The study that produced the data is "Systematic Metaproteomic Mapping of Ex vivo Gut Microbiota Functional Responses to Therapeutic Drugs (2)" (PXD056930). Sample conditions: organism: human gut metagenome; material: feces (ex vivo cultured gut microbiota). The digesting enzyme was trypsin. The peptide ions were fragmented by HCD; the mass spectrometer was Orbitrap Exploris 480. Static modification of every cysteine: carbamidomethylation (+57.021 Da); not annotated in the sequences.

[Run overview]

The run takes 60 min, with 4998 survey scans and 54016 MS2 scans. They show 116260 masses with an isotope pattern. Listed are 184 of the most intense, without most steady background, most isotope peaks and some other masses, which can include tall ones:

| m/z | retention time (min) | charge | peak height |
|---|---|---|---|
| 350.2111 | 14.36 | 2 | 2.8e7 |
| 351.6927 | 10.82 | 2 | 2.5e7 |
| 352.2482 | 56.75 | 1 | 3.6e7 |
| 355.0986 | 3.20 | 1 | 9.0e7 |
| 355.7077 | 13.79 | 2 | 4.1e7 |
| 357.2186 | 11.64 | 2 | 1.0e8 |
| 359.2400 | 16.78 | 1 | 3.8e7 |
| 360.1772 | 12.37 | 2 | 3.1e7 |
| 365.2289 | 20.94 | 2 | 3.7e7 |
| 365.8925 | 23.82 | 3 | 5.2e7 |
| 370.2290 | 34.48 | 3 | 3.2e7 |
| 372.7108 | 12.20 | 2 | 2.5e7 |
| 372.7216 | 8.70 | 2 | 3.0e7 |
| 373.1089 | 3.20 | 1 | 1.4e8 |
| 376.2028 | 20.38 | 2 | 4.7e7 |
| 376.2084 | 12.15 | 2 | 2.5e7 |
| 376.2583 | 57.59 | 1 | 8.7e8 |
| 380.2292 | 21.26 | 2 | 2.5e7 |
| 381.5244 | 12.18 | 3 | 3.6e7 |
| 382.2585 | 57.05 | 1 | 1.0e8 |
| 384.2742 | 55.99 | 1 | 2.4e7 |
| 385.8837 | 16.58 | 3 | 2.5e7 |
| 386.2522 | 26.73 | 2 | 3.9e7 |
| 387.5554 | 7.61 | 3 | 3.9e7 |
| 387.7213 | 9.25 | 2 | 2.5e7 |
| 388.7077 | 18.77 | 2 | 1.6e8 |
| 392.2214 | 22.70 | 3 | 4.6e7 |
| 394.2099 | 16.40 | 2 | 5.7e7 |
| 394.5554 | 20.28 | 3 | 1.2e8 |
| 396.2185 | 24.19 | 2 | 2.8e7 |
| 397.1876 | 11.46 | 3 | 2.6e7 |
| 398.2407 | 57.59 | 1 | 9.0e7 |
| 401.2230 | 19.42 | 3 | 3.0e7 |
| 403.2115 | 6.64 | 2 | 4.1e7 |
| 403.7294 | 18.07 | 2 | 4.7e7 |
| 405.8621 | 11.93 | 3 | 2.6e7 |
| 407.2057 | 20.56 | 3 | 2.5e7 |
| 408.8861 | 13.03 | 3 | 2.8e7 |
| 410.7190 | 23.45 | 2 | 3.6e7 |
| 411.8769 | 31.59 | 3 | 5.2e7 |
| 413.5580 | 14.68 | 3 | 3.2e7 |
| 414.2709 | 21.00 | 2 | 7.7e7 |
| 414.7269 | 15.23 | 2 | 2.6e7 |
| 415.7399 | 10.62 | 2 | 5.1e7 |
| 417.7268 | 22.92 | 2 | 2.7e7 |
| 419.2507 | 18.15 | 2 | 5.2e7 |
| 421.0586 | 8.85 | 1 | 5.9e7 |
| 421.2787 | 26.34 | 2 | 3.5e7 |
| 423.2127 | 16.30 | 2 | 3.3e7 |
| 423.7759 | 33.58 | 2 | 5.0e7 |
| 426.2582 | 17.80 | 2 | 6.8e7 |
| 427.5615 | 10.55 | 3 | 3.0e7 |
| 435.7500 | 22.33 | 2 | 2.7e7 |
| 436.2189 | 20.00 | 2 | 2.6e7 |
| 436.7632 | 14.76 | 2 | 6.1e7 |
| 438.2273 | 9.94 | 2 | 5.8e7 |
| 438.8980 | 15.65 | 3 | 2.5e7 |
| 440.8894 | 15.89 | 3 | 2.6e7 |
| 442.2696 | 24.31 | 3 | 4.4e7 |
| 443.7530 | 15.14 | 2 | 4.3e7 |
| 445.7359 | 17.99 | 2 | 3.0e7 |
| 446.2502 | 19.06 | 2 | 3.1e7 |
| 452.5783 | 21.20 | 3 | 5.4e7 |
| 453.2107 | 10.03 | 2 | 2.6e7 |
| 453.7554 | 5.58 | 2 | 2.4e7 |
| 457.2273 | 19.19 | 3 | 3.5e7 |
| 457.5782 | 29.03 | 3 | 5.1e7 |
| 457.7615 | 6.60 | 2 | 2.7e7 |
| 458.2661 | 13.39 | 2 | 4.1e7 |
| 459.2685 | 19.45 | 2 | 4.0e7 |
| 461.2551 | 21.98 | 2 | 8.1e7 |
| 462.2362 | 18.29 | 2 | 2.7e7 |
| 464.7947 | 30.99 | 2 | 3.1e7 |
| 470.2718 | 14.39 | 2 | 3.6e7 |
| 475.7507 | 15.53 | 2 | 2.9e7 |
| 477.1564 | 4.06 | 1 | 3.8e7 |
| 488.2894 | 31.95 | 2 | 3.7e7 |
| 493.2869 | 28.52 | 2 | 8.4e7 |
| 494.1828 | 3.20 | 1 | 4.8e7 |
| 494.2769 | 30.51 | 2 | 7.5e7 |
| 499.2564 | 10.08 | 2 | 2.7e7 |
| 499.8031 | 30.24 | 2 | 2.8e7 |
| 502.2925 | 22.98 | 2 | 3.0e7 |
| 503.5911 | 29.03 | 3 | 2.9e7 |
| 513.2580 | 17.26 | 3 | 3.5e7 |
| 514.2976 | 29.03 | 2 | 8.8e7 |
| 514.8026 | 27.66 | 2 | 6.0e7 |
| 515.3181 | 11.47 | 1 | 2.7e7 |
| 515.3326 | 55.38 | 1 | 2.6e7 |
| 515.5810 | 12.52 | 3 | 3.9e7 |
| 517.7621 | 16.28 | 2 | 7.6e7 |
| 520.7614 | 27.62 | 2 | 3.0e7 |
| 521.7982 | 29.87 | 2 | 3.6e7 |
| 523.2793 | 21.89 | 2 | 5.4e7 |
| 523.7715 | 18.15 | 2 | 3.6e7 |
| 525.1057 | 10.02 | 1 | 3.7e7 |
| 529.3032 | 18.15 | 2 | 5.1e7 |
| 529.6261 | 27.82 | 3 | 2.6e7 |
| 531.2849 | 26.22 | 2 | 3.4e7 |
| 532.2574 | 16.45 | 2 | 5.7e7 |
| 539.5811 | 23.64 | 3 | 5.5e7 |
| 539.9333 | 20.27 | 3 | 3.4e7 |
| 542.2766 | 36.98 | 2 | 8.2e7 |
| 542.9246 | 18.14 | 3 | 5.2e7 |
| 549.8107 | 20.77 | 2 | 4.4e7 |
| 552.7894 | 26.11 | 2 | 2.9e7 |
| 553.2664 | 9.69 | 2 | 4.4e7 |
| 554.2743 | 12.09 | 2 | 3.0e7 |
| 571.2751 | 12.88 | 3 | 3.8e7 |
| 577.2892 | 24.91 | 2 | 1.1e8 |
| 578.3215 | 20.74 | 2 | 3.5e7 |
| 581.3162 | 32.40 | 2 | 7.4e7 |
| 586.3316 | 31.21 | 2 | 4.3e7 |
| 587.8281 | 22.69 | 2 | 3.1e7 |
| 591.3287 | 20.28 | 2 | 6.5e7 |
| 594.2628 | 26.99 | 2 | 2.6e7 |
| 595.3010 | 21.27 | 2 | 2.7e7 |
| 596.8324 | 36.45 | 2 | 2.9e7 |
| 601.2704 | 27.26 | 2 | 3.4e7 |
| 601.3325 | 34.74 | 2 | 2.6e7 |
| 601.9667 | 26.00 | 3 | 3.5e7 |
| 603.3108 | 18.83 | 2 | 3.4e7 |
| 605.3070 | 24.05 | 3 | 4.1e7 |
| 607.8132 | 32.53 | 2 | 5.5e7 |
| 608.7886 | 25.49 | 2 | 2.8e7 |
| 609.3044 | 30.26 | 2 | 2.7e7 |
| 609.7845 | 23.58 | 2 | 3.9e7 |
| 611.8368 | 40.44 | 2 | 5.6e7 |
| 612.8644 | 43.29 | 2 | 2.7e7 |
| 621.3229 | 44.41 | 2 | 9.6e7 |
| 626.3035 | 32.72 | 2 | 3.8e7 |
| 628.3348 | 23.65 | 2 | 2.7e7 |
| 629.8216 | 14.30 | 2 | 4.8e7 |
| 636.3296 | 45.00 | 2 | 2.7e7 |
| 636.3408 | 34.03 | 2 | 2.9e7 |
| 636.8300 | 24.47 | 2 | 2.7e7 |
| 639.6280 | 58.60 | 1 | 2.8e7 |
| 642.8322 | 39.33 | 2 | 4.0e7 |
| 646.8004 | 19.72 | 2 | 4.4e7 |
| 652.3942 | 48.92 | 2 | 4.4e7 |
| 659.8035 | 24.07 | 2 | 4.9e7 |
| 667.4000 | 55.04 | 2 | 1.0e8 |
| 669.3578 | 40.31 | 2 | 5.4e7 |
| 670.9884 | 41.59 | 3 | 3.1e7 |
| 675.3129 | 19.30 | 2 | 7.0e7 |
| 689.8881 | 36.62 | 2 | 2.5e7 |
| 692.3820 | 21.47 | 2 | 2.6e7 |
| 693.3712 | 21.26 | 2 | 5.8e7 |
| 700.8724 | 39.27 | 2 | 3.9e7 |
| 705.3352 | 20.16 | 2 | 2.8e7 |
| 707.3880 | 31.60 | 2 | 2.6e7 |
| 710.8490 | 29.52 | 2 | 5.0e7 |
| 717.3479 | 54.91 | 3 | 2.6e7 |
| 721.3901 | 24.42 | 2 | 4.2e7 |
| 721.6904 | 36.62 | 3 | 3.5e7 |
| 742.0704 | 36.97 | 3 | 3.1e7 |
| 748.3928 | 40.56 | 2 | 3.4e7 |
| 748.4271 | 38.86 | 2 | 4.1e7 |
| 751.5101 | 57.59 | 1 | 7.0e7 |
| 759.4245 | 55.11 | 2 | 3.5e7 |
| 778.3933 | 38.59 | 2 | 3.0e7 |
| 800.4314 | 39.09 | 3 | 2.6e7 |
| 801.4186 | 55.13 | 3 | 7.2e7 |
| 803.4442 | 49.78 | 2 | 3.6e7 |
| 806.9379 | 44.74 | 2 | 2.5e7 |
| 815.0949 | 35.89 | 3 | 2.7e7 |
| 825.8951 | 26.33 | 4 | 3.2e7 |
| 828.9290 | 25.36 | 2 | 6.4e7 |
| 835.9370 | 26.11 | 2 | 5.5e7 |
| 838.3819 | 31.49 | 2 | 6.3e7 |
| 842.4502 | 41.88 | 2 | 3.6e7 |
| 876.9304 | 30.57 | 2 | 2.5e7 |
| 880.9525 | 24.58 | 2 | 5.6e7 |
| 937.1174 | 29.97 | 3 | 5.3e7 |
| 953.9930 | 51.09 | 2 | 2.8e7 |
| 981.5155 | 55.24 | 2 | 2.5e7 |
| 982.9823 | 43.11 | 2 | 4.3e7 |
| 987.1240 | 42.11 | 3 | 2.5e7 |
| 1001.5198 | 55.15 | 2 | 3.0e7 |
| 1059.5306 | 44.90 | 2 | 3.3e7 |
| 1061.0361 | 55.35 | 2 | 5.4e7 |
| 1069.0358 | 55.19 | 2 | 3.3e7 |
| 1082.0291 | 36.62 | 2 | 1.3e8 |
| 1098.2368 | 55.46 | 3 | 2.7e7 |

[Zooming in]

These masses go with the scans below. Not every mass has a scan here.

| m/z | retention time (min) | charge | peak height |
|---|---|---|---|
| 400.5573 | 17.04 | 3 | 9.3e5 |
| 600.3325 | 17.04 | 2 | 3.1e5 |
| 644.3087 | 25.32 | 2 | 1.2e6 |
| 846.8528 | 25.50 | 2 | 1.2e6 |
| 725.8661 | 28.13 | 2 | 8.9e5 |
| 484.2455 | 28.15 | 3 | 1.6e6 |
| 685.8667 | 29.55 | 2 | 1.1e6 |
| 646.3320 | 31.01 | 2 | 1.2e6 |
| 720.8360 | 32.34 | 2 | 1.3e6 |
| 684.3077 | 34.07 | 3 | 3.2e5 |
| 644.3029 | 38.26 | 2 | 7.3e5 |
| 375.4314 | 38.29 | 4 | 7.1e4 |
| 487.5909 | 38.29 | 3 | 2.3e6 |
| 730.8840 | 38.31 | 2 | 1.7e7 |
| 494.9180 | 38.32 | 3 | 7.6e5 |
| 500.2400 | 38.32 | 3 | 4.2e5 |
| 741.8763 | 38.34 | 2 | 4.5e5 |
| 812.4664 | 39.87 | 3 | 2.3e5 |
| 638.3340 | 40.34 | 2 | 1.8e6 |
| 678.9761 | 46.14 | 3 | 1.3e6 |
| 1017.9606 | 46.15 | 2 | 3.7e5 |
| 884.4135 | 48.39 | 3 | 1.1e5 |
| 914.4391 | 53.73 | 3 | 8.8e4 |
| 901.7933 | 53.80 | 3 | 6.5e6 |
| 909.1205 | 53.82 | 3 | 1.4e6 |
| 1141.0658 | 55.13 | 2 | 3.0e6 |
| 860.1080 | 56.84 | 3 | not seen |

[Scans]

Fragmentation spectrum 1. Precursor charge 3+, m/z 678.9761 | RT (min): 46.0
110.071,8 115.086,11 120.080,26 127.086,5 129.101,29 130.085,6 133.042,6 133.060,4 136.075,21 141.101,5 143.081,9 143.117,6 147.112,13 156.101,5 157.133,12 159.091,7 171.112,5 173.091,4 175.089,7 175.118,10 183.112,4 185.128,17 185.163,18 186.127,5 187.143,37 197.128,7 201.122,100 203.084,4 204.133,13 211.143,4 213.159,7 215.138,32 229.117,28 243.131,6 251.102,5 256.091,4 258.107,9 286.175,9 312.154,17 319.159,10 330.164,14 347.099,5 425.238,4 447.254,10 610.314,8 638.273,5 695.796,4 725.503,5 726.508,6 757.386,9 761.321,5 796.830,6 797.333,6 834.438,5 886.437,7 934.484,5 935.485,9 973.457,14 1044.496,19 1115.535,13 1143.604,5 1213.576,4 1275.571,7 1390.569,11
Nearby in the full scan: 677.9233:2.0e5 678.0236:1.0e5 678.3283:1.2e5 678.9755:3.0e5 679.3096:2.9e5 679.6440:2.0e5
Peptide: DITLAMDCAASEFYKDGK (confident)
Assignments: int(AA-CO) = 115.086, imm(F) = 120.080, y1-H2O = 129.101, y1-NH3 = 130.085, imm(C(cam)) = 133.042, imm(Y) = 136.075, int(AA) = 143.081, y1 = 147.112, int(LA-CO) = 157.133, int(AM-CO) = 175.089, int(LA) = 185.128, int(IT-CO) = 187.143, int(IT-H2O) = 197.128, a2 = 201.122, int(AM) = 203.084, y2 = 204.133, int(IT) = 215.138, b2 = 229.117, int(TLA) = 286.175, b3-H2O = 312.154, y3 = 319.159, b3 = 330.164, int(DCA) = 347.099, b4-H2O = 425.238, y4 = 447.254, y5 = 610.314, y11++ = 638.273, y12++ = 695.796, y6 = 757.386, y13++ = 761.321, y14++ = 796.830, y14++ iso1 = 797.333, y7 = 886.437, y8 = 973.457, y9 = 1044.496, y10 = 1115.535, y11 = 1275.571, y12 = 1390.569

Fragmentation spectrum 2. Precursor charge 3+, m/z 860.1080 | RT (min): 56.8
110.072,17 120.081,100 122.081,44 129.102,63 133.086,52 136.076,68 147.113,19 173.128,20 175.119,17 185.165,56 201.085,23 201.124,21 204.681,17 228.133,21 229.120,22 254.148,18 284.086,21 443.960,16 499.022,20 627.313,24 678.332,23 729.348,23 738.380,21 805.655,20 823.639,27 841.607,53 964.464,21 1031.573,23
Peptide: unidentified

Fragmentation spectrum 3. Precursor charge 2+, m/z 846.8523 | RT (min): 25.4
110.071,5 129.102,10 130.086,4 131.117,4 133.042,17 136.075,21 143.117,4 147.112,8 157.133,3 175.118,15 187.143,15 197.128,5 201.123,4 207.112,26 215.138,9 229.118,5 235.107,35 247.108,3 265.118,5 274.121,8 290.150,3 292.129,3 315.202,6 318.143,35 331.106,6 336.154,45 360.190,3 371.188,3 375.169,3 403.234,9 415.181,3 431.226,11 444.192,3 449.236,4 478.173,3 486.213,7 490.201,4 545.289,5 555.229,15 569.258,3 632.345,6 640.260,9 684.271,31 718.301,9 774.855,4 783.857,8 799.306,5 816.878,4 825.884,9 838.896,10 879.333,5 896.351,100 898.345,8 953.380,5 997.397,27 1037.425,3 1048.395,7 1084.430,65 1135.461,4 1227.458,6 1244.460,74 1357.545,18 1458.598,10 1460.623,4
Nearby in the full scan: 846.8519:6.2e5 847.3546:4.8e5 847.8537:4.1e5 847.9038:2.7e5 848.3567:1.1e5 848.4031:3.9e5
Peptide: AYTLCSTPDEGCYR (confident)
Assignments: imm(C(cam)) = 133.042, imm(Y) = 136.075, y1 = 175.118, int(TL-CO) = 187.143, int(TL-H2O) = 197.128, a2 = 207.112, int(TL) = 215.138, b2 = 235.107, int(YT-H2O) = 247.108, int(YT) = 265.118, int(LC) = 274.121, b3-H2O = 318.143, b3 = 336.154, int(TLC) = 375.169, b4-H2O = 431.226, b4 = 449.236, y8-H2O++ = 490.201, y4 = 555.229, y5 = 684.271, y6 = 799.306, y7-NH3 = 879.333, y7 = 896.351, y8 = 997.397, y9 = 1084.430, y10 = 1244.460, y11 = 1357.545, y12 = 1458.598

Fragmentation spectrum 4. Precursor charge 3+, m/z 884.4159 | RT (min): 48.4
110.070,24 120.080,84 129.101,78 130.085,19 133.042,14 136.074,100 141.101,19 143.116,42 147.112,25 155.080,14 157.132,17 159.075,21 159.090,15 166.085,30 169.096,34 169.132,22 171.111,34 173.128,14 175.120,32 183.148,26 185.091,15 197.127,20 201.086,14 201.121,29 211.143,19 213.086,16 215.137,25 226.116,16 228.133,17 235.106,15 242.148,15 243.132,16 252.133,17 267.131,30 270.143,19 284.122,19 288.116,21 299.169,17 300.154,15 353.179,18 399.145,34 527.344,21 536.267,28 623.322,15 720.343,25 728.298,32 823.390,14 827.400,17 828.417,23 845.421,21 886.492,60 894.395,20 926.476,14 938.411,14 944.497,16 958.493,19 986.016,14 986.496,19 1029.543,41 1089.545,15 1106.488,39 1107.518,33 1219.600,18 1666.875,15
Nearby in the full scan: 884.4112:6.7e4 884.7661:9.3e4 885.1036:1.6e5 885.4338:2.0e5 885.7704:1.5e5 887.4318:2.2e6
Peptide: unknown

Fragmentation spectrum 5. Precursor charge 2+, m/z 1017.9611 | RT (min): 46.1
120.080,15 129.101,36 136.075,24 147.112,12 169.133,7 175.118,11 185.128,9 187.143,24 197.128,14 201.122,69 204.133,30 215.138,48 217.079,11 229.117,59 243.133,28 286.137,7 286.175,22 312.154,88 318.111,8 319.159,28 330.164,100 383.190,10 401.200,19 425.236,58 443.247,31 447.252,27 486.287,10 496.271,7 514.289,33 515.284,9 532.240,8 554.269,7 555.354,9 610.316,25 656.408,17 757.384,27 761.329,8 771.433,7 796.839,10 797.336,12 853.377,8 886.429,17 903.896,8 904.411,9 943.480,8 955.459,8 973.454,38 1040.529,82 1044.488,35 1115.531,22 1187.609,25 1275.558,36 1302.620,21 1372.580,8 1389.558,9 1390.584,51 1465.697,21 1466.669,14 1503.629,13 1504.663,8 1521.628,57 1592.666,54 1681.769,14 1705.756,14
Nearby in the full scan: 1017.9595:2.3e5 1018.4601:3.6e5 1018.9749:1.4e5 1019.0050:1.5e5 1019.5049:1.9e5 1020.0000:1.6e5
The same neutral mass as scan 1, at another charge and at about the same time. Recurring here: that scan's y6, y7, y8, y9, y10, y11, y12 and y14++.
Peptide: DITLAMDCAASEFYKDGK (confident)
Assignments: imm(F) = 120.080, y1-H2O = 129.101, imm(Y) = 136.075, y1 = 147.112, int(LA) = 185.128, int(IT-CO) = 187.143, int(IT-H2O) = 197.128, a2 = 201.122, y2 = 204.133, int(IT) = 215.138, int(SE) = 217.079, b2 = 229.117, int(TLA) = 286.175, b3-H2O = 312.154, int(AMD) = 318.111, y3 = 319.159, b3 = 330.164, b4-H2O = 425.236, b4 = 443.247, y4 = 447.252, a5 = 486.287, b5-H2O = 496.271, b5 = 514.289, y5 = 610.316, y6 = 757.384, y14++ = 796.839, y14++ iso1 = 797.336, y15++ = 853.377, y7 = 886.429, y16++ = 903.896, y8 = 973.454, y9 = 1044.488, y10 = 1115.531, y11 = 1275.558, y12-H2O = 1372.580, y12 = 1390.584, y13-H2O = 1503.629, y13 = 1521.628, y14 = 1592.666, y15 = 1705.756

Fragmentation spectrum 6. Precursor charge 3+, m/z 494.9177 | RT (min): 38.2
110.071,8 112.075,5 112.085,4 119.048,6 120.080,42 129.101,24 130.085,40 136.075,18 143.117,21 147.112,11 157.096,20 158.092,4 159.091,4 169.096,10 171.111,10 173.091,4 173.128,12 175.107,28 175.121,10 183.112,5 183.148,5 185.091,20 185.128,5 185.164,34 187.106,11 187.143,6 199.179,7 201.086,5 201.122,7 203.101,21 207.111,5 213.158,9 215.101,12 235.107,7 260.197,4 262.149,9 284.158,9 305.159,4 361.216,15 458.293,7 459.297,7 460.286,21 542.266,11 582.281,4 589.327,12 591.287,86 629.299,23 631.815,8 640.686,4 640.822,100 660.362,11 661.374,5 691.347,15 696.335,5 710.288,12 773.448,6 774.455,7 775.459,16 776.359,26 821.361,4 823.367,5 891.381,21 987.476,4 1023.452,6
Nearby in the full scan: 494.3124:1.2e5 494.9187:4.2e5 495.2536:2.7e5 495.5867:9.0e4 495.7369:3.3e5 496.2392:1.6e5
Peptide: TTVGAEEIAEVVSR plus a sodium ion in place of a proton (+21.982 Da), site not determined (probable)
Assignments: imm(R-NH3) = 112.085, int(VG-CO) = 129.101, int(VG) = 157.096, y1-NH3 = 158.092, int(VS-H2O) = 169.096, int(AE-CO) = 173.091, int(TV-CO) = 173.128, a2 = 175.107, y1 = 175.121, int(TV-H2O) = 183.112, b2-H2O = 185.091, int(IA) = 185.128, int(VS) = 187.106, int(AE) = 201.086, int(TV) = 201.122, b2 = 203.101, y2 = 262.149, b3-H2O = 284.158, y3 = 361.216, y4 = 460.286, y11-H2O++ = 582.281, y5 = 589.327, y11++ = 591.287, y12-H2O++ = 631.815, y12++ = 640.822, y6 = 660.362, y13++ = 691.347, b7 = 710.288, y7 = 773.448, b8 = 823.367, b10 = 1023.452

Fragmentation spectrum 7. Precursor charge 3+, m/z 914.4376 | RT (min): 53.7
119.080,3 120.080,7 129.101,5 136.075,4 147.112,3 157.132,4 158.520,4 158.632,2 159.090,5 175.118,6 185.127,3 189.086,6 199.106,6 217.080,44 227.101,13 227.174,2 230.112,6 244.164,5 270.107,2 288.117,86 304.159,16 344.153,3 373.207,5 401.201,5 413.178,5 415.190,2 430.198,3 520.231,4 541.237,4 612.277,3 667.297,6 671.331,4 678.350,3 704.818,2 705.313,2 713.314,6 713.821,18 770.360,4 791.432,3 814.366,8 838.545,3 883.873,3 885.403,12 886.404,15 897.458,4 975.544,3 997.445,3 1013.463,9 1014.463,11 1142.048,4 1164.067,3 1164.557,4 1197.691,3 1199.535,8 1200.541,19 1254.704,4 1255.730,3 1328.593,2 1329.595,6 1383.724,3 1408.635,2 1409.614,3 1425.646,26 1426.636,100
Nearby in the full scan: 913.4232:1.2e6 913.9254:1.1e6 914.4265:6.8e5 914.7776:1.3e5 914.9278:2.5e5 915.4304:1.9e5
Peptide: TQNAPVATPQELAEYDAIIFGTPTR with a calcium ion in place of two protons (+37.947 Da) (unlocalised) (unlikely)
Assignments: imm(F) = 120.080, imm(Y) = 136.075, y1 = 175.118, b2 = 230.112, b3 = 344.153, b4 = 415.190, y6 = 678.350, y7 = 791.432, y9 = 975.544, y21++ = 1164.067

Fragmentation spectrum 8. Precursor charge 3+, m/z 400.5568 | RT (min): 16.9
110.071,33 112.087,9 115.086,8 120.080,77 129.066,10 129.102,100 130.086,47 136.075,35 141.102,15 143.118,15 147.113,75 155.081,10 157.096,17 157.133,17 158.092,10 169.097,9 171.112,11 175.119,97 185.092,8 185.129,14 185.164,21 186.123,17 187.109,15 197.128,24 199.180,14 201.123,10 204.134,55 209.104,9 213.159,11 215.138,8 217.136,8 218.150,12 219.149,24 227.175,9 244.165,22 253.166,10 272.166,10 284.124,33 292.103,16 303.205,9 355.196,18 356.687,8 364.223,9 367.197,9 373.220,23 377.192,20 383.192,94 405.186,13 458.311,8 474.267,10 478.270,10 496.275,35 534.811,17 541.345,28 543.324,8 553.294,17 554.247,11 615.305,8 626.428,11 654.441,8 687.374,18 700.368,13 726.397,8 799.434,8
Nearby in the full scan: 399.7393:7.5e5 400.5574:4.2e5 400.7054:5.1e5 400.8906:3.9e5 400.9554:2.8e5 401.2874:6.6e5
Peptide: MLRPVETPTR (probable)
Assignments: imm(R-NH3) = 112.087, y1-NH3 = 158.092, y1 = 175.119, a2 = 217.136, y3 = 373.220, y4 = 474.267, y8++ = 478.270, y9++ = 534.811, b6 = 726.397, y7 = 799.434

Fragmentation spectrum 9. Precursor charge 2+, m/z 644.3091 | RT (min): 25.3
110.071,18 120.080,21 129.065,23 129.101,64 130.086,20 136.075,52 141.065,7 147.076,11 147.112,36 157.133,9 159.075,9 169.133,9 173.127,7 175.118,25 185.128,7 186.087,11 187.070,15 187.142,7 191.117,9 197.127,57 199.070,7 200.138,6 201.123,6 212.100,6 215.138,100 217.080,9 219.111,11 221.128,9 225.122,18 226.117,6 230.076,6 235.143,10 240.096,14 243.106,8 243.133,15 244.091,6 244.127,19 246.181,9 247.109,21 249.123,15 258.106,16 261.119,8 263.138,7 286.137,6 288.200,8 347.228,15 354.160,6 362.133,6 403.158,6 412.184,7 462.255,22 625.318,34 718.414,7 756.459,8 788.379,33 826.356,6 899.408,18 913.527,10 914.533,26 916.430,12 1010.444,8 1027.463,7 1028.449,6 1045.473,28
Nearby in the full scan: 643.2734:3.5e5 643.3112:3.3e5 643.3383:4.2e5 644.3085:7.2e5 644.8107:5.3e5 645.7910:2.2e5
Peptide: EIEQYYDTVK (confident)
Assignments: y1-H2O = 129.101, y1-NH3 = 130.086, imm(Y) = 136.075, y1 = 147.112, int(TV-CO) = 173.127, int(DT-H2O) = 199.070, int(TV) = 201.123, a2 = 215.138, int(DT) = 217.080, b2-H2O = 225.122, int(EQ-H2O) = 240.096, b2 = 243.133, y2 = 246.181, int(EQ) = 258.106, y3 = 347.228, b3-H2O = 354.160, y4 = 462.255, y5 = 625.318, y6 = 788.379, b6 = 826.356, y7-NH3 = 899.408, y7 = 916.430, y8-H2O = 1027.463, y8-NH3 = 1028.449, y8 = 1045.473

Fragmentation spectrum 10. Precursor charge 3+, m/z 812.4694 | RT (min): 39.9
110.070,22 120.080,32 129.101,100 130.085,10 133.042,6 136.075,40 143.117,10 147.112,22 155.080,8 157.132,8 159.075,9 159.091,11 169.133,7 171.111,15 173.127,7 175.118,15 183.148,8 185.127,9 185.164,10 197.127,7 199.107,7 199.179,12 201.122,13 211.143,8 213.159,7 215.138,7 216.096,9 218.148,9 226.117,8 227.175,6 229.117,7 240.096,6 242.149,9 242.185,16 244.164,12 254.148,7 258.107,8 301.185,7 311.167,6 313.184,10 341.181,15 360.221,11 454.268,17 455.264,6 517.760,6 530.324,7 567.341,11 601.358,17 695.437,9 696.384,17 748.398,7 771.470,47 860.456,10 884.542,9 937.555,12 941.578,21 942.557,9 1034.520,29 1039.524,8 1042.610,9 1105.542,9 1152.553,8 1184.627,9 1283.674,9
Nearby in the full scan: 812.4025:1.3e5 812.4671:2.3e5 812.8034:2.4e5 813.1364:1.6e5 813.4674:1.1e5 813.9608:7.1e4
Peptide: LKPGSVIIEPTSGNTGIGLAAVAAAK (confident)
Assignments: y1-H2O = 129.101, y1-NH3 = 130.085, y1 = 147.112, y2-NH3 = 201.122, y2 = 218.148, b5++ = 242.149, b2 = 242.185, y7++ = 301.185, int(GLAA) = 313.184, int(PGSV) = 341.181, y4 = 360.221, y6 = 530.324, int(PGSVII) = 567.341, y7 = 601.358, b7 = 695.437, y9 = 771.470, y10 = 884.542, b9 = 937.555, y11 = 941.578, y12 = 1042.610, y15-NH3 = 1283.674

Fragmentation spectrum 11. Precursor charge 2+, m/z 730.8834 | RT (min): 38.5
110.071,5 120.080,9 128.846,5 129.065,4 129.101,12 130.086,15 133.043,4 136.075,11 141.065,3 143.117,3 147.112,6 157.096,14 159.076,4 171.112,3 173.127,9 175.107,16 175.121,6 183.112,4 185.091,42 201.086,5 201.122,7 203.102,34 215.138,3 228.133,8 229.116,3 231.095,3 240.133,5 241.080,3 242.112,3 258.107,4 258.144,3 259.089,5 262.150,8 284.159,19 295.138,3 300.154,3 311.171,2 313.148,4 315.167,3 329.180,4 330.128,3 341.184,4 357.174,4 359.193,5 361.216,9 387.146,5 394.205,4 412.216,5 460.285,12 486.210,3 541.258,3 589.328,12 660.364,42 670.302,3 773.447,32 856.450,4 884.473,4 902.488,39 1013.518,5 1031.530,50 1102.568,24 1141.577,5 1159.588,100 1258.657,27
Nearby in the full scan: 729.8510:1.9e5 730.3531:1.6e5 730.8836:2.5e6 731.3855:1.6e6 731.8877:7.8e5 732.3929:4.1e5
Against scan 6, this peptide measures about 21.98 Da lighter. Shared peaks include scan 6's b2, y2, y3, y4, y5, y6 and y7.
Peptide: TTVGAEEIAEVVSR (confident)
Assignments: int(GA) = 129.065, int(VG-CO) = 129.101, int(VG) = 157.096, int(TV-CO) = 173.127, a2 = 175.107, int(TV-H2O) = 183.112, b2-H2O = 185.091, int(AE) = 201.086, int(TV) = 201.122, b2 = 203.102, int(VGA) = 228.133, int(EV) = 229.116, int(EE-CO) = 231.095, int(TVG-H2O) = 240.133, int(EE-H2O) = 241.080, int(GAE) = 258.107, int(TVG) = 258.144, int(EE) = 259.089, y2 = 262.150, b3-H2O = 284.159, int(AEV) = 300.154, int(TVGA) = 329.180, int(AEE) = 330.128, int(VGAE) = 357.174, b4 = 359.193, y3 = 361.216, int(GAEE) = 387.146, b5-H2O = 412.216, y4 = 460.285, b6-H2O = 541.258, y5 = 589.328, y6 = 660.364, b7-H2O = 670.302, y7 = 773.447, y8-H2O = 884.473, y8 = 902.488, y9-H2O = 1013.518, y9 = 1031.530, y10 = 1102.568, y11-H2O = 1141.577, y11 = 1159.588, y12 = 1258.657

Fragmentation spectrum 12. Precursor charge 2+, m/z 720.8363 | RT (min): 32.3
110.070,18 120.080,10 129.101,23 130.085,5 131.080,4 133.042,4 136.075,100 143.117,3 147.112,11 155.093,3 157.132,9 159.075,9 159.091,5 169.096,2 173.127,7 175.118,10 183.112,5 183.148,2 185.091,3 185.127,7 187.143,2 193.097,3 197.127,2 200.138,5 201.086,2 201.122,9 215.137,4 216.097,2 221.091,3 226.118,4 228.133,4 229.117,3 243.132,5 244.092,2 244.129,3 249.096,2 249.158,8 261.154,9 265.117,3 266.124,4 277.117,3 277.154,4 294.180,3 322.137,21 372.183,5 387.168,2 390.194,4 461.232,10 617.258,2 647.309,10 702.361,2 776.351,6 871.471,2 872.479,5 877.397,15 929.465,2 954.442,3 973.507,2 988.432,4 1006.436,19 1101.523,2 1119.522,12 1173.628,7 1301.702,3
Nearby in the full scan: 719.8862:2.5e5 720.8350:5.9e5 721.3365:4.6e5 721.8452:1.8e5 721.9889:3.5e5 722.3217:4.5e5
Peptide: TGYLETEWAENK (confident)
Assignments: y1-H2O = 129.101, y1-NH3 = 130.085, a2 = 131.080, imm(Y) = 136.075, y1 = 147.112, b2 = 159.075, imm(W) = 159.091, int(GY-CO) = 193.097, int(AE) = 201.086, int(LE-CO) = 215.137, int(EN-CO) = 216.097, int(GY) = 221.091, int(LE) = 243.132, int(EN) = 244.092, y2-NH3 = 244.129, int(YL-CO) = 249.158, y2 = 261.154, int(YL) = 277.154, b3 = 322.137, y3-H2O = 372.183, y3 = 390.194, y4 = 461.232, y5 = 647.309, y6 = 776.351, y7 = 877.397, y8-H2O = 988.432, y8 = 1006.436, y9 = 1119.522

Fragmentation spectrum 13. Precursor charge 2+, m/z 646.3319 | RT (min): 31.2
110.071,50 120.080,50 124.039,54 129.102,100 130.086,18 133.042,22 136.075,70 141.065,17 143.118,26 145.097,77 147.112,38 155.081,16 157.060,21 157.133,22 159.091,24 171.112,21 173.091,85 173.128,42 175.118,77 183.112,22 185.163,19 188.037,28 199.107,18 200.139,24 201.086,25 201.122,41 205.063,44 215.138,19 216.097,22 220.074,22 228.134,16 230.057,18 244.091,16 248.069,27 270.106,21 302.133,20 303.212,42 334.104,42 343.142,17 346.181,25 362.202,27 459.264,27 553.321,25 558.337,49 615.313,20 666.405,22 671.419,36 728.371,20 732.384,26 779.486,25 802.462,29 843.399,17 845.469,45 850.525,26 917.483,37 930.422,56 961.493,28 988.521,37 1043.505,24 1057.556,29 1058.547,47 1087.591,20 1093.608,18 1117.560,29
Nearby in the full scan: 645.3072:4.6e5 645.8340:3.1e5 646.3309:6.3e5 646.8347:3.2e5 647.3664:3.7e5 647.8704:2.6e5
Peptide: GM[Oxidation]EILDAAIAGSK (probable)
Assignments: y1-H2O = 129.102, y1-NH3 = 130.086, b2-CH4SO = 141.065, y1 = 147.112, b2 = 205.063, b3-CH4SO = 270.106, b3 = 334.104, y4 = 362.202, y8 = 732.384, y9 = 845.469, y11 = 1087.591

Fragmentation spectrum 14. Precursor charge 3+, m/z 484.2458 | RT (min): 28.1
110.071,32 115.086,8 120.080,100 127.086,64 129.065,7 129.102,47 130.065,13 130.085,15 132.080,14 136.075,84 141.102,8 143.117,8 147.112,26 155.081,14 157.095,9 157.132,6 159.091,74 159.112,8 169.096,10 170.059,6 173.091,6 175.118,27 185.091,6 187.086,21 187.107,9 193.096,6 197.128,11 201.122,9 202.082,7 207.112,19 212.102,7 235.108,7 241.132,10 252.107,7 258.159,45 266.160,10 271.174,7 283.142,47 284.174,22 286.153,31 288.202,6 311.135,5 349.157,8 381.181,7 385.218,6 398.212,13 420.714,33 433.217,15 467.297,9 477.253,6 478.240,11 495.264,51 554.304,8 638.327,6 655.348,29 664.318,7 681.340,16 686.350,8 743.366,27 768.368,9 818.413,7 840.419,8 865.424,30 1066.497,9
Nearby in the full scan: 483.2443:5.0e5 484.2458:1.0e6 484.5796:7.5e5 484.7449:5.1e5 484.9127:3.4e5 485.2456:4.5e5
Peptide: VWVSNPSWPNHK (confident)
Assignments: imm(H) = 110.071, y1-H2O = 129.102, y1-NH3 = 130.085, y1 = 147.112, imm(W) = 159.091, a2 = 258.159, y2-H2O = 266.160, y2 = 284.174, b2 = 286.153, int(PNH) = 349.157, y3-NH3 = 381.181, b3 = 385.218, y3 = 398.212, y7++ = 433.217, y4-H2O = 477.253, p-H2O+++ = 478.240, y4 = 495.264, y5-NH3 = 664.318, y5 = 681.340, y6 = 768.368, y7 = 865.424, y9 = 1066.497

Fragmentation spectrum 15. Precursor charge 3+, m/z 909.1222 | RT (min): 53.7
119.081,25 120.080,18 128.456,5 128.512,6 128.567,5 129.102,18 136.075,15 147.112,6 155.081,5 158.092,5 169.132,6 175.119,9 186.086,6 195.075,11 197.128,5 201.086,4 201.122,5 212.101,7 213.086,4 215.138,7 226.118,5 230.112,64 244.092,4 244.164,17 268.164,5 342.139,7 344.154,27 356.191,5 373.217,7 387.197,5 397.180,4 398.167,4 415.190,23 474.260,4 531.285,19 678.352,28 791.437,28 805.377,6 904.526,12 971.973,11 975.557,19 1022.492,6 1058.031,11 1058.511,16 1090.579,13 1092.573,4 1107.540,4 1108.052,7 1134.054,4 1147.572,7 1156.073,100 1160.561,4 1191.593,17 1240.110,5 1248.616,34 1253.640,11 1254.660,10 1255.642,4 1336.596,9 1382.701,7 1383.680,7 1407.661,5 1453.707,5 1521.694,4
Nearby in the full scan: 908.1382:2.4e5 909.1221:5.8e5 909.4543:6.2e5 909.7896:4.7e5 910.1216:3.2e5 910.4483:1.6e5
Peptide: TQNAPVATPQELAEYDAIIFGTPTR plus a sodium ion in place of a proton (+21.982 Da), site not determined (probable)
Assignments: imm(F) = 120.080, imm(Y) = 136.075, y1-NH3 = 158.092, int(PV-CO) = 169.132, y1 = 175.119, int(NA) = 186.086, int(PV) = 197.128, int(AE) = 201.086, b2-H2O = 212.101, b2-NH3 = 213.086, int(PQ) = 226.118, b2 = 230.112, int(APV) = 268.164, b3 = 344.154, y3-NH3 = 356.191, y3 = 373.217, a4 = 387.197, b4-H2O = 397.180, b4-NH3 = 398.167, b4 = 415.190, y4 = 474.260, y5 = 531.285, y6 = 678.352, y7 = 791.437, y8 = 904.526, y17++ = 971.973, y9 = 975.557, y18++ = 1022.492, y10 = 1090.579, y20++ = 1107.540, y21-NH3++ = 1147.572, y21++ = 1156.073, y22++ = 1191.593, y23-NH3++ = 1240.110, y23++ = 1248.616, y11 = 1253.640, y12 = 1382.701, y13 = 1453.707

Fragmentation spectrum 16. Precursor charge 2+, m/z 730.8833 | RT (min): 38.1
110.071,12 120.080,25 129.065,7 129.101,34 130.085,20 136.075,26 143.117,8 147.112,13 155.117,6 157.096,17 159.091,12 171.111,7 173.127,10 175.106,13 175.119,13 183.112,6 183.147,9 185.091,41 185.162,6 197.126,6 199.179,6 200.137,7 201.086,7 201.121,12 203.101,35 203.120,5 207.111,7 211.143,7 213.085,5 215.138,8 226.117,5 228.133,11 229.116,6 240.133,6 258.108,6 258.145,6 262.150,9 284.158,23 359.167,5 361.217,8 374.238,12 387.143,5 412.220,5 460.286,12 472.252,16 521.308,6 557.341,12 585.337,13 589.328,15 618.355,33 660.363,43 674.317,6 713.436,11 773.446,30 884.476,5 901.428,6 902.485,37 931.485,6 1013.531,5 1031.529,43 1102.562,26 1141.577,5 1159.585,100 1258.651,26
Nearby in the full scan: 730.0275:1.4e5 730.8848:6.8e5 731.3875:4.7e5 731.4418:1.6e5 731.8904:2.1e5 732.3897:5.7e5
Same precursor as scan 11 and at about the same time. The peaks in common include scan 11's y5, y6, y7, y8, y9, y10, y11 and y12.
Peptide: TTVGAEEIAEVVSR (confident)
Assignments: int(GA) = 129.065, int(VG-CO) = 129.101, int(VG) = 157.096, int(TV-CO) = 173.127, a2 = 175.106, y1 = 175.119, int(TV-H2O) = 183.112, b2-H2O = 185.091, int(AE) = 201.086, int(TV) = 201.121, b2 = 203.101, int(VGA) = 228.133, int(EV) = 229.116, int(TVG-H2O) = 240.133, int(GAE) = 258.108, int(TVG) = 258.145, y2 = 262.150, b3-H2O = 284.158, y3 = 361.217, b5-H2O = 412.220, y4 = 460.286, y5 = 589.328, y6 = 660.363, y7 = 773.446, y8-H2O = 884.476, y8 = 902.485, y9-H2O = 1013.531, y9 = 1031.529, y10 = 1102.562, y11-H2O = 1141.577, y11 = 1159.585, y12 = 1258.651

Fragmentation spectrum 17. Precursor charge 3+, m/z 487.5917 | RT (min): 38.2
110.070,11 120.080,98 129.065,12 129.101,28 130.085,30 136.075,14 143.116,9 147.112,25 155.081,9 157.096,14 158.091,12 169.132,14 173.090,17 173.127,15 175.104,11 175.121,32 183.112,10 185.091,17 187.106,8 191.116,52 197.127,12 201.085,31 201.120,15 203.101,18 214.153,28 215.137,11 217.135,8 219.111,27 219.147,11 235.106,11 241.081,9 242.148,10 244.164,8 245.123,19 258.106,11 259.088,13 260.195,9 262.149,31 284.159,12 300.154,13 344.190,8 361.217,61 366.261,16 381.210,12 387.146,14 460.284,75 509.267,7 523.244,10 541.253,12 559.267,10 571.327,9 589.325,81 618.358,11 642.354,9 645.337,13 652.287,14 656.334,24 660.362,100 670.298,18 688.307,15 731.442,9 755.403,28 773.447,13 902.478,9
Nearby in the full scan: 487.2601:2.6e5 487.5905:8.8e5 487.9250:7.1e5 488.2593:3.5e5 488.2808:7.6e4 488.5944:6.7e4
The same neutral mass as scan 11, in a different charge state and at about the same time. Shared peaks include scan 11's b2, y2, y3, y4, y5, y6, y7 and y8.
Peptide: TTVGAEEIAEVVSR (confident)
Assignments: int(GA) = 129.065, int(VG-CO) = 129.101, int(VG) = 157.096, y1-NH3 = 158.091, int(AE-CO) = 173.090, int(TV-CO) = 173.127, a2 = 175.104, int(TV-H2O) = 183.112, b2-H2O = 185.091, int(VS) = 187.106, int(AE) = 201.085, int(TV) = 201.120, b2 = 203.101, int(EE-H2O) = 241.081, y2-NH3 = 245.123, int(GAE) = 258.106, int(EE) = 259.088, y2 = 262.149, b3-H2O = 284.159, int(AEV) = 300.154, y3-NH3 = 344.190, y3 = 361.217, int(GAEE) = 387.146, y4 = 460.284, b6-H2O = 541.253, b6 = 559.267, y5 = 589.325, y6-H2O = 642.354, y6 = 660.362, b7-H2O = 670.298, b7 = 688.307, y7 = 773.447, y8 = 902.478
Another precursor seems to contribute: AFVFQSFK (2+, m/z 487.26): y1 = 147.112, b2 = 219.111, y3 = 381.210, y4 = 509.267, y5 = 656.334, y6 = 755.403

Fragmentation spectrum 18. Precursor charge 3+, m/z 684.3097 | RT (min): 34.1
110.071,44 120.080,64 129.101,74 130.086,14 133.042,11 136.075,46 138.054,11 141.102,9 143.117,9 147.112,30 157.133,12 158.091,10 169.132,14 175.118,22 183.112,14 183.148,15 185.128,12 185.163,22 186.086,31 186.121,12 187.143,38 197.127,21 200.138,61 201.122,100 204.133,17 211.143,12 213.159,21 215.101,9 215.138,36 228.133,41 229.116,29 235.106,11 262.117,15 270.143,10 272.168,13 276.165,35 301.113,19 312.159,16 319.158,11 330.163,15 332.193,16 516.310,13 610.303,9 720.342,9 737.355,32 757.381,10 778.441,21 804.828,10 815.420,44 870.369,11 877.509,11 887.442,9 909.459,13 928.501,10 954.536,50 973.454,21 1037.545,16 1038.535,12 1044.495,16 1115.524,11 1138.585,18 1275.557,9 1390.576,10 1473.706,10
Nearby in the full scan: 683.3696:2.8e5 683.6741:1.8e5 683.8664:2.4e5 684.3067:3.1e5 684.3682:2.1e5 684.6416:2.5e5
Compared with scan 5, the neutral mass is about 16.00 Da heavier. The peaks in common include scan 5's y2, y3, y6, y8, y9, y10, y11 and y12. Moved by the same mass, divided by the ion's charge: that scan's y14++ to 804.828.
Peptide: DITLAM[Oxidation]DCAASEFYKDGK (confident)
Assignments: imm(F) = 120.080, y1-H2O = 129.101, y1-NH3 = 130.086, imm(C(cam)) = 133.042, imm(Y) = 136.075, y1 = 147.112, y2-H2O = 186.121, a2 = 201.122, y2 = 204.133, b2 = 229.116, y3 = 319.158, b3 = 330.163, y6 = 757.381, y14++ = 804.828, y8 = 973.454, y9 = 1044.495, y10 = 1115.524, y11 = 1275.557, y12 = 1390.576

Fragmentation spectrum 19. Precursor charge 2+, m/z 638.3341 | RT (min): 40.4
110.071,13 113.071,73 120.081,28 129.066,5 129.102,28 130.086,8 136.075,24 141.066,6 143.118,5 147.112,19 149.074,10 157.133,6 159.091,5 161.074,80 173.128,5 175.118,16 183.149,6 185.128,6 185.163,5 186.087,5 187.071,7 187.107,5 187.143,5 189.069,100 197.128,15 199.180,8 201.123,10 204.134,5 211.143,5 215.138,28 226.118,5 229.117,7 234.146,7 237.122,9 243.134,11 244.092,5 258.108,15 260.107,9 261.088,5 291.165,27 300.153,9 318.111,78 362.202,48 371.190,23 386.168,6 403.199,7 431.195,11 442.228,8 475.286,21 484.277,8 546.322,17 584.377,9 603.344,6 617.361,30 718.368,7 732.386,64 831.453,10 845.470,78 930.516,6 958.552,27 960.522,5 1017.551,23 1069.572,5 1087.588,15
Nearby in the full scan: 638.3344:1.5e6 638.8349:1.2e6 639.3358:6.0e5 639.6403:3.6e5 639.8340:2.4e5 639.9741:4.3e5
Against scan 13, this peptide measures about 16.00 Da lighter. Recurring here: scan 13's y1, y4, y8, y9 and y11. Moved by the same mass: scan 13's b2 to 189.069, b3 to 318.111.
Peptide: GMEILDAAIAGSK (confident)
Assignments: int(AG) = 129.066, y1-H2O = 129.102, y1-NH3 = 130.086, y1 = 147.112, int(AI-CO) = 157.133, a2 = 161.074, int(AI) = 185.128, int(DA) = 187.071, b2 = 189.069, int(LD-CO) = 201.123, int(EI-CO) = 215.138, int(LD) = 229.117, y2 = 234.146, int(EI) = 243.134, int(DAA) = 258.108, int(ME) = 261.088, y3 = 291.165, int(LDA) = 300.153, b3 = 318.111, y4 = 362.202, int(LDAA) = 371.190, a4 = 403.199, b4 = 431.195, y5 = 475.286, y6 = 546.322, y7 = 617.361, y8 = 732.386, y9 = 845.470, y10 = 958.552, y11 = 1087.588

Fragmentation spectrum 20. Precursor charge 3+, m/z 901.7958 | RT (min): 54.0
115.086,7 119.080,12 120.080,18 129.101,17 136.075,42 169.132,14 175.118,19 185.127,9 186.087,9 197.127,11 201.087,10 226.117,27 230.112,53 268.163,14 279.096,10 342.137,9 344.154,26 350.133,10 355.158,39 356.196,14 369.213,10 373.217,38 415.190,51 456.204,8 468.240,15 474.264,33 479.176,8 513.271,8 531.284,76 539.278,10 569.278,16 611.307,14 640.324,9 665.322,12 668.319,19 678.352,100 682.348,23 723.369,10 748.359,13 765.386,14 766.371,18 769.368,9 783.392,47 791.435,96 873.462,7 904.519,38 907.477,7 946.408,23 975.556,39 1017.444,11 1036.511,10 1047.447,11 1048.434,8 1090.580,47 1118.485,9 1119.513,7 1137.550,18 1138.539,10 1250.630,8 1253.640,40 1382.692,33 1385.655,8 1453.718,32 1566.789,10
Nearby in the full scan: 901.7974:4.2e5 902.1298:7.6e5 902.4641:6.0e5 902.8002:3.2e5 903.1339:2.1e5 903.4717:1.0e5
Compared with scan 15, this peptide measures about 21.98 Da lighter. Shared peaks include that scan's y6, y7, y8, y9, y10, y11, y12 and y13.
Peptide: TQNAPVATPQELAEYDAIIFGTPTR (confident)
Assignments: imm(F) = 120.080, imm(Y) = 136.075, int(PV-CO) = 169.132, y1 = 175.118, int(LA) = 185.127, int(NA) = 186.087, int(PV) = 197.127, int(AE) = 201.087, int(PQ) = 226.117, b2 = 230.112, int(APV) = 268.163, int(YD) = 279.096, b3 = 344.154, int(YDA) = 350.133, int(PQE) = 355.158, int(PVAT) = 369.213, y3 = 373.217, b4 = 415.190, int(TPQE) = 456.204, int(PQEL) = 468.240, y4 = 474.264, int(AEYD) = 479.176, y5-H2O = 513.271, y5 = 531.284, int(PQELA) = 539.278, b6 = 611.307, b7-NH3 = 665.322, int(PQELAE) = 668.319, y6 = 678.352, b7 = 682.348, b8-H2O = 765.386, b8-NH3 = 766.371, b8 = 783.392, y7 = 791.435, y8 = 904.519, y9 = 975.556, y10 = 1090.580, b11 = 1137.550, b12 = 1250.630, y11 = 1253.640, y12 = 1382.692, y13 = 1453.718, y14 = 1566.789

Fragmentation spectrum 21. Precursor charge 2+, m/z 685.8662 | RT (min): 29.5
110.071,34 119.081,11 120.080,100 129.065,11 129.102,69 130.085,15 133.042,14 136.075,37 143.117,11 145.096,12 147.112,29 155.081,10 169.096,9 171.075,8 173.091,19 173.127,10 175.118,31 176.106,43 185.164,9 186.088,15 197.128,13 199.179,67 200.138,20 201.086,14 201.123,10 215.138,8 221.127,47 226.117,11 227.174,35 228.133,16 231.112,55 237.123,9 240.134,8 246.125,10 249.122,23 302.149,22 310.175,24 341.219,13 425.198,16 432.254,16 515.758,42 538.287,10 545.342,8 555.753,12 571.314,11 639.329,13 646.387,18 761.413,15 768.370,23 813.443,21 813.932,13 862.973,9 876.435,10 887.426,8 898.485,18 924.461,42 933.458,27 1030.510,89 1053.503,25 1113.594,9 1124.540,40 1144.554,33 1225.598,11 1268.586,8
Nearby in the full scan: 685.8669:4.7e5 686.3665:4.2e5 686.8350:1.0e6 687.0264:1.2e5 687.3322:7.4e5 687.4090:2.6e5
Peptide: LINPGDDTLASVR (confident)
Assignments: y1 = 175.118, a2 = 199.179, b2 = 227.174, b3 = 341.219, y4 = 432.254, y10++ = 515.758, y5 = 545.342, y6 = 646.387, y7 = 761.413, y8 = 876.435, y9 = 933.458, y10 = 1030.510, y11 = 1144.554
Another precursor seems to contribute: FTAEGVETIDYK (2+, m/z 686.84): y1 = 147.112, b2 = 249.122, y2 = 310.175, y3 = 425.198, y4 = 538.287, y5 = 639.329, y6 = 768.370, y8 = 924.461, y9 = 1053.503, y10 = 1124.540

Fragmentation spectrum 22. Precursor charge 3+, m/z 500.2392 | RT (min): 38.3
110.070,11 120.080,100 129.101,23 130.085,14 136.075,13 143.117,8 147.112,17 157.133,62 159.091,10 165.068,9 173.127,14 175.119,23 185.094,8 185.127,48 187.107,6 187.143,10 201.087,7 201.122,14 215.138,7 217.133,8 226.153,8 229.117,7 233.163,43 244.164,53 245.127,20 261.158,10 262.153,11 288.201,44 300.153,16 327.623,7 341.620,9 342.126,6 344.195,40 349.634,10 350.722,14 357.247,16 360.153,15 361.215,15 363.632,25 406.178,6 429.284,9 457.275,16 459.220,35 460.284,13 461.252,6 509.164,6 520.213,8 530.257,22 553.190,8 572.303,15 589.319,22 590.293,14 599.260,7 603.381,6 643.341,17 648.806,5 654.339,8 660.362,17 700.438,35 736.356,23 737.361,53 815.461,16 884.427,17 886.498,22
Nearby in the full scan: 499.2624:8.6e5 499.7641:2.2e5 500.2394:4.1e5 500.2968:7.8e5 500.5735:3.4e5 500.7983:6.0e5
Against scan 17, the neutral mass is about 37.94 Da heavier. Recurring here: scan 17's y2, y3, y4, y5 and y6.
Peptide: TTVGAEEIAEVVSR + a calcium ion in place of two protons (+37.947 Da) (site open) (probable)
Assignments: y1 = 175.119, b2-H2O = 185.094, y2-NH3 = 245.127, y2 = 262.153, y3-NH3 = 344.195, y3 = 361.215, y4 = 460.284, y5-NH3 = 572.303, y5 = 589.319, y11++ = 599.260, y6-NH3 = 643.341, y12++ = 648.806, y6 = 660.362

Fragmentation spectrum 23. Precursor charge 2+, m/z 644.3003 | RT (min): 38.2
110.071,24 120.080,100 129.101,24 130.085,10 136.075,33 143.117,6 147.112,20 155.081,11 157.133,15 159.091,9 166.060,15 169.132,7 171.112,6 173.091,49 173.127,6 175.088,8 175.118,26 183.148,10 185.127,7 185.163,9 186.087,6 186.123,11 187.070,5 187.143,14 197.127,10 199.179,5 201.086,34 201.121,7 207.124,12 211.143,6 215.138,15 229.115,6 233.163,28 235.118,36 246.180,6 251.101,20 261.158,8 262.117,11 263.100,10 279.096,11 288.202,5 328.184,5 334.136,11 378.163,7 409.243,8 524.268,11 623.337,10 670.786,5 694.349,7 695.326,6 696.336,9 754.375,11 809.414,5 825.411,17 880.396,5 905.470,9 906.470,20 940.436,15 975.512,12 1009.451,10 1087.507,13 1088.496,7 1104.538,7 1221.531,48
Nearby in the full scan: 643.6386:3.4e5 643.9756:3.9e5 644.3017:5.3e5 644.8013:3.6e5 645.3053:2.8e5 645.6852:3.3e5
Peptide: AEFDAMVDYVK (confident)
Assignments: imm(F) = 120.080, y1-H2O = 129.101, y1-NH3 = 130.085, imm(Y) = 136.075, y1 = 147.112, a2 = 173.091, b2 = 201.086, y2 = 246.180, int(FDA) = 334.136, int(VDY) = 378.163, y3 = 409.243, y4 = 524.268, y5 = 623.337, y6 = 754.375, y7 = 825.411, y8 = 940.436, y9 = 1087.507

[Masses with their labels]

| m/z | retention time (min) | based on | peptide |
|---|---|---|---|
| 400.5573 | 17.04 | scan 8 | MLRPVETPTR |
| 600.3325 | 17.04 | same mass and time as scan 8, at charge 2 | MLRPVETPTR |
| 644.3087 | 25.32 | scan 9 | EIEQYYDTVK |
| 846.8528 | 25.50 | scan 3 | AYTLCSTPDEGCYR |
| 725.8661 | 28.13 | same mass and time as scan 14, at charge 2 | VWVSNPSWPNHK |
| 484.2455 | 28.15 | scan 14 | VWVSNPSWPNHK |
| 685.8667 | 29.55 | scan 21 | LINPGDDTLASVR |
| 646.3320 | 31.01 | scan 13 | GM[Oxidation]EILDAAIAGSK |
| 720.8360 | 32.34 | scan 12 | TGYLETEWAENK |
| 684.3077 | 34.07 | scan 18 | DITLAM[Oxidation]DCAASEFYKDGK |
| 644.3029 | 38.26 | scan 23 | AEFDAMVDYVK |
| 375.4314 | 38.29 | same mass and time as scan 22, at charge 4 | TTVGAEEIAEVVSR + a calcium ion in place of two protons (+37.947 Da) (site open) |
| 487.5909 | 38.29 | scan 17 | TTVGAEEIAEVVSR |
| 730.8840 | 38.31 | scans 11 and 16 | TTVGAEEIAEVVSR |
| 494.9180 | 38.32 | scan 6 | TTVGAEEIAEVVSR + a sodium ion in place of a proton (+21.982 Da) (site open) |
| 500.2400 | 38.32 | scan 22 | TTVGAEEIAEVVSR, carrying a calcium ion in place of two protons (+37.947 Da) at an undetermined site |
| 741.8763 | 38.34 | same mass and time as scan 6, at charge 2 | TTVGAEEIAEVVSR with a sodium ion in place of a proton (+21.982 Da) (unlocalised) |
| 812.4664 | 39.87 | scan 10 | LKPGSVIIEPTSGNTGIGLAAVAAAK |
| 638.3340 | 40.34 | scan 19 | GMEILDAAIAGSK |
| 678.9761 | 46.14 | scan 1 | DITLAMDCAASEFYKDGK |
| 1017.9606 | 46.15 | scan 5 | DITLAMDCAASEFYKDGK |
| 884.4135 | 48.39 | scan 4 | unassigned |
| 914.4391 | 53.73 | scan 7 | TQNAPVATPQELAEYDAIIFGTPTR with a calcium ion in place of two protons (+37.947 Da); the site is not settled (only a guess) |
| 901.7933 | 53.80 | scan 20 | TQNAPVATPQELAEYDAIIFGTPTR |
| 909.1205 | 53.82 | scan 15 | TQNAPVATPQELAEYDAIIFGTPTR with a sodium ion in place of a proton (+21.982 Da); the site is not settled |
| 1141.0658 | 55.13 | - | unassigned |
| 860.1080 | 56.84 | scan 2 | unassigned |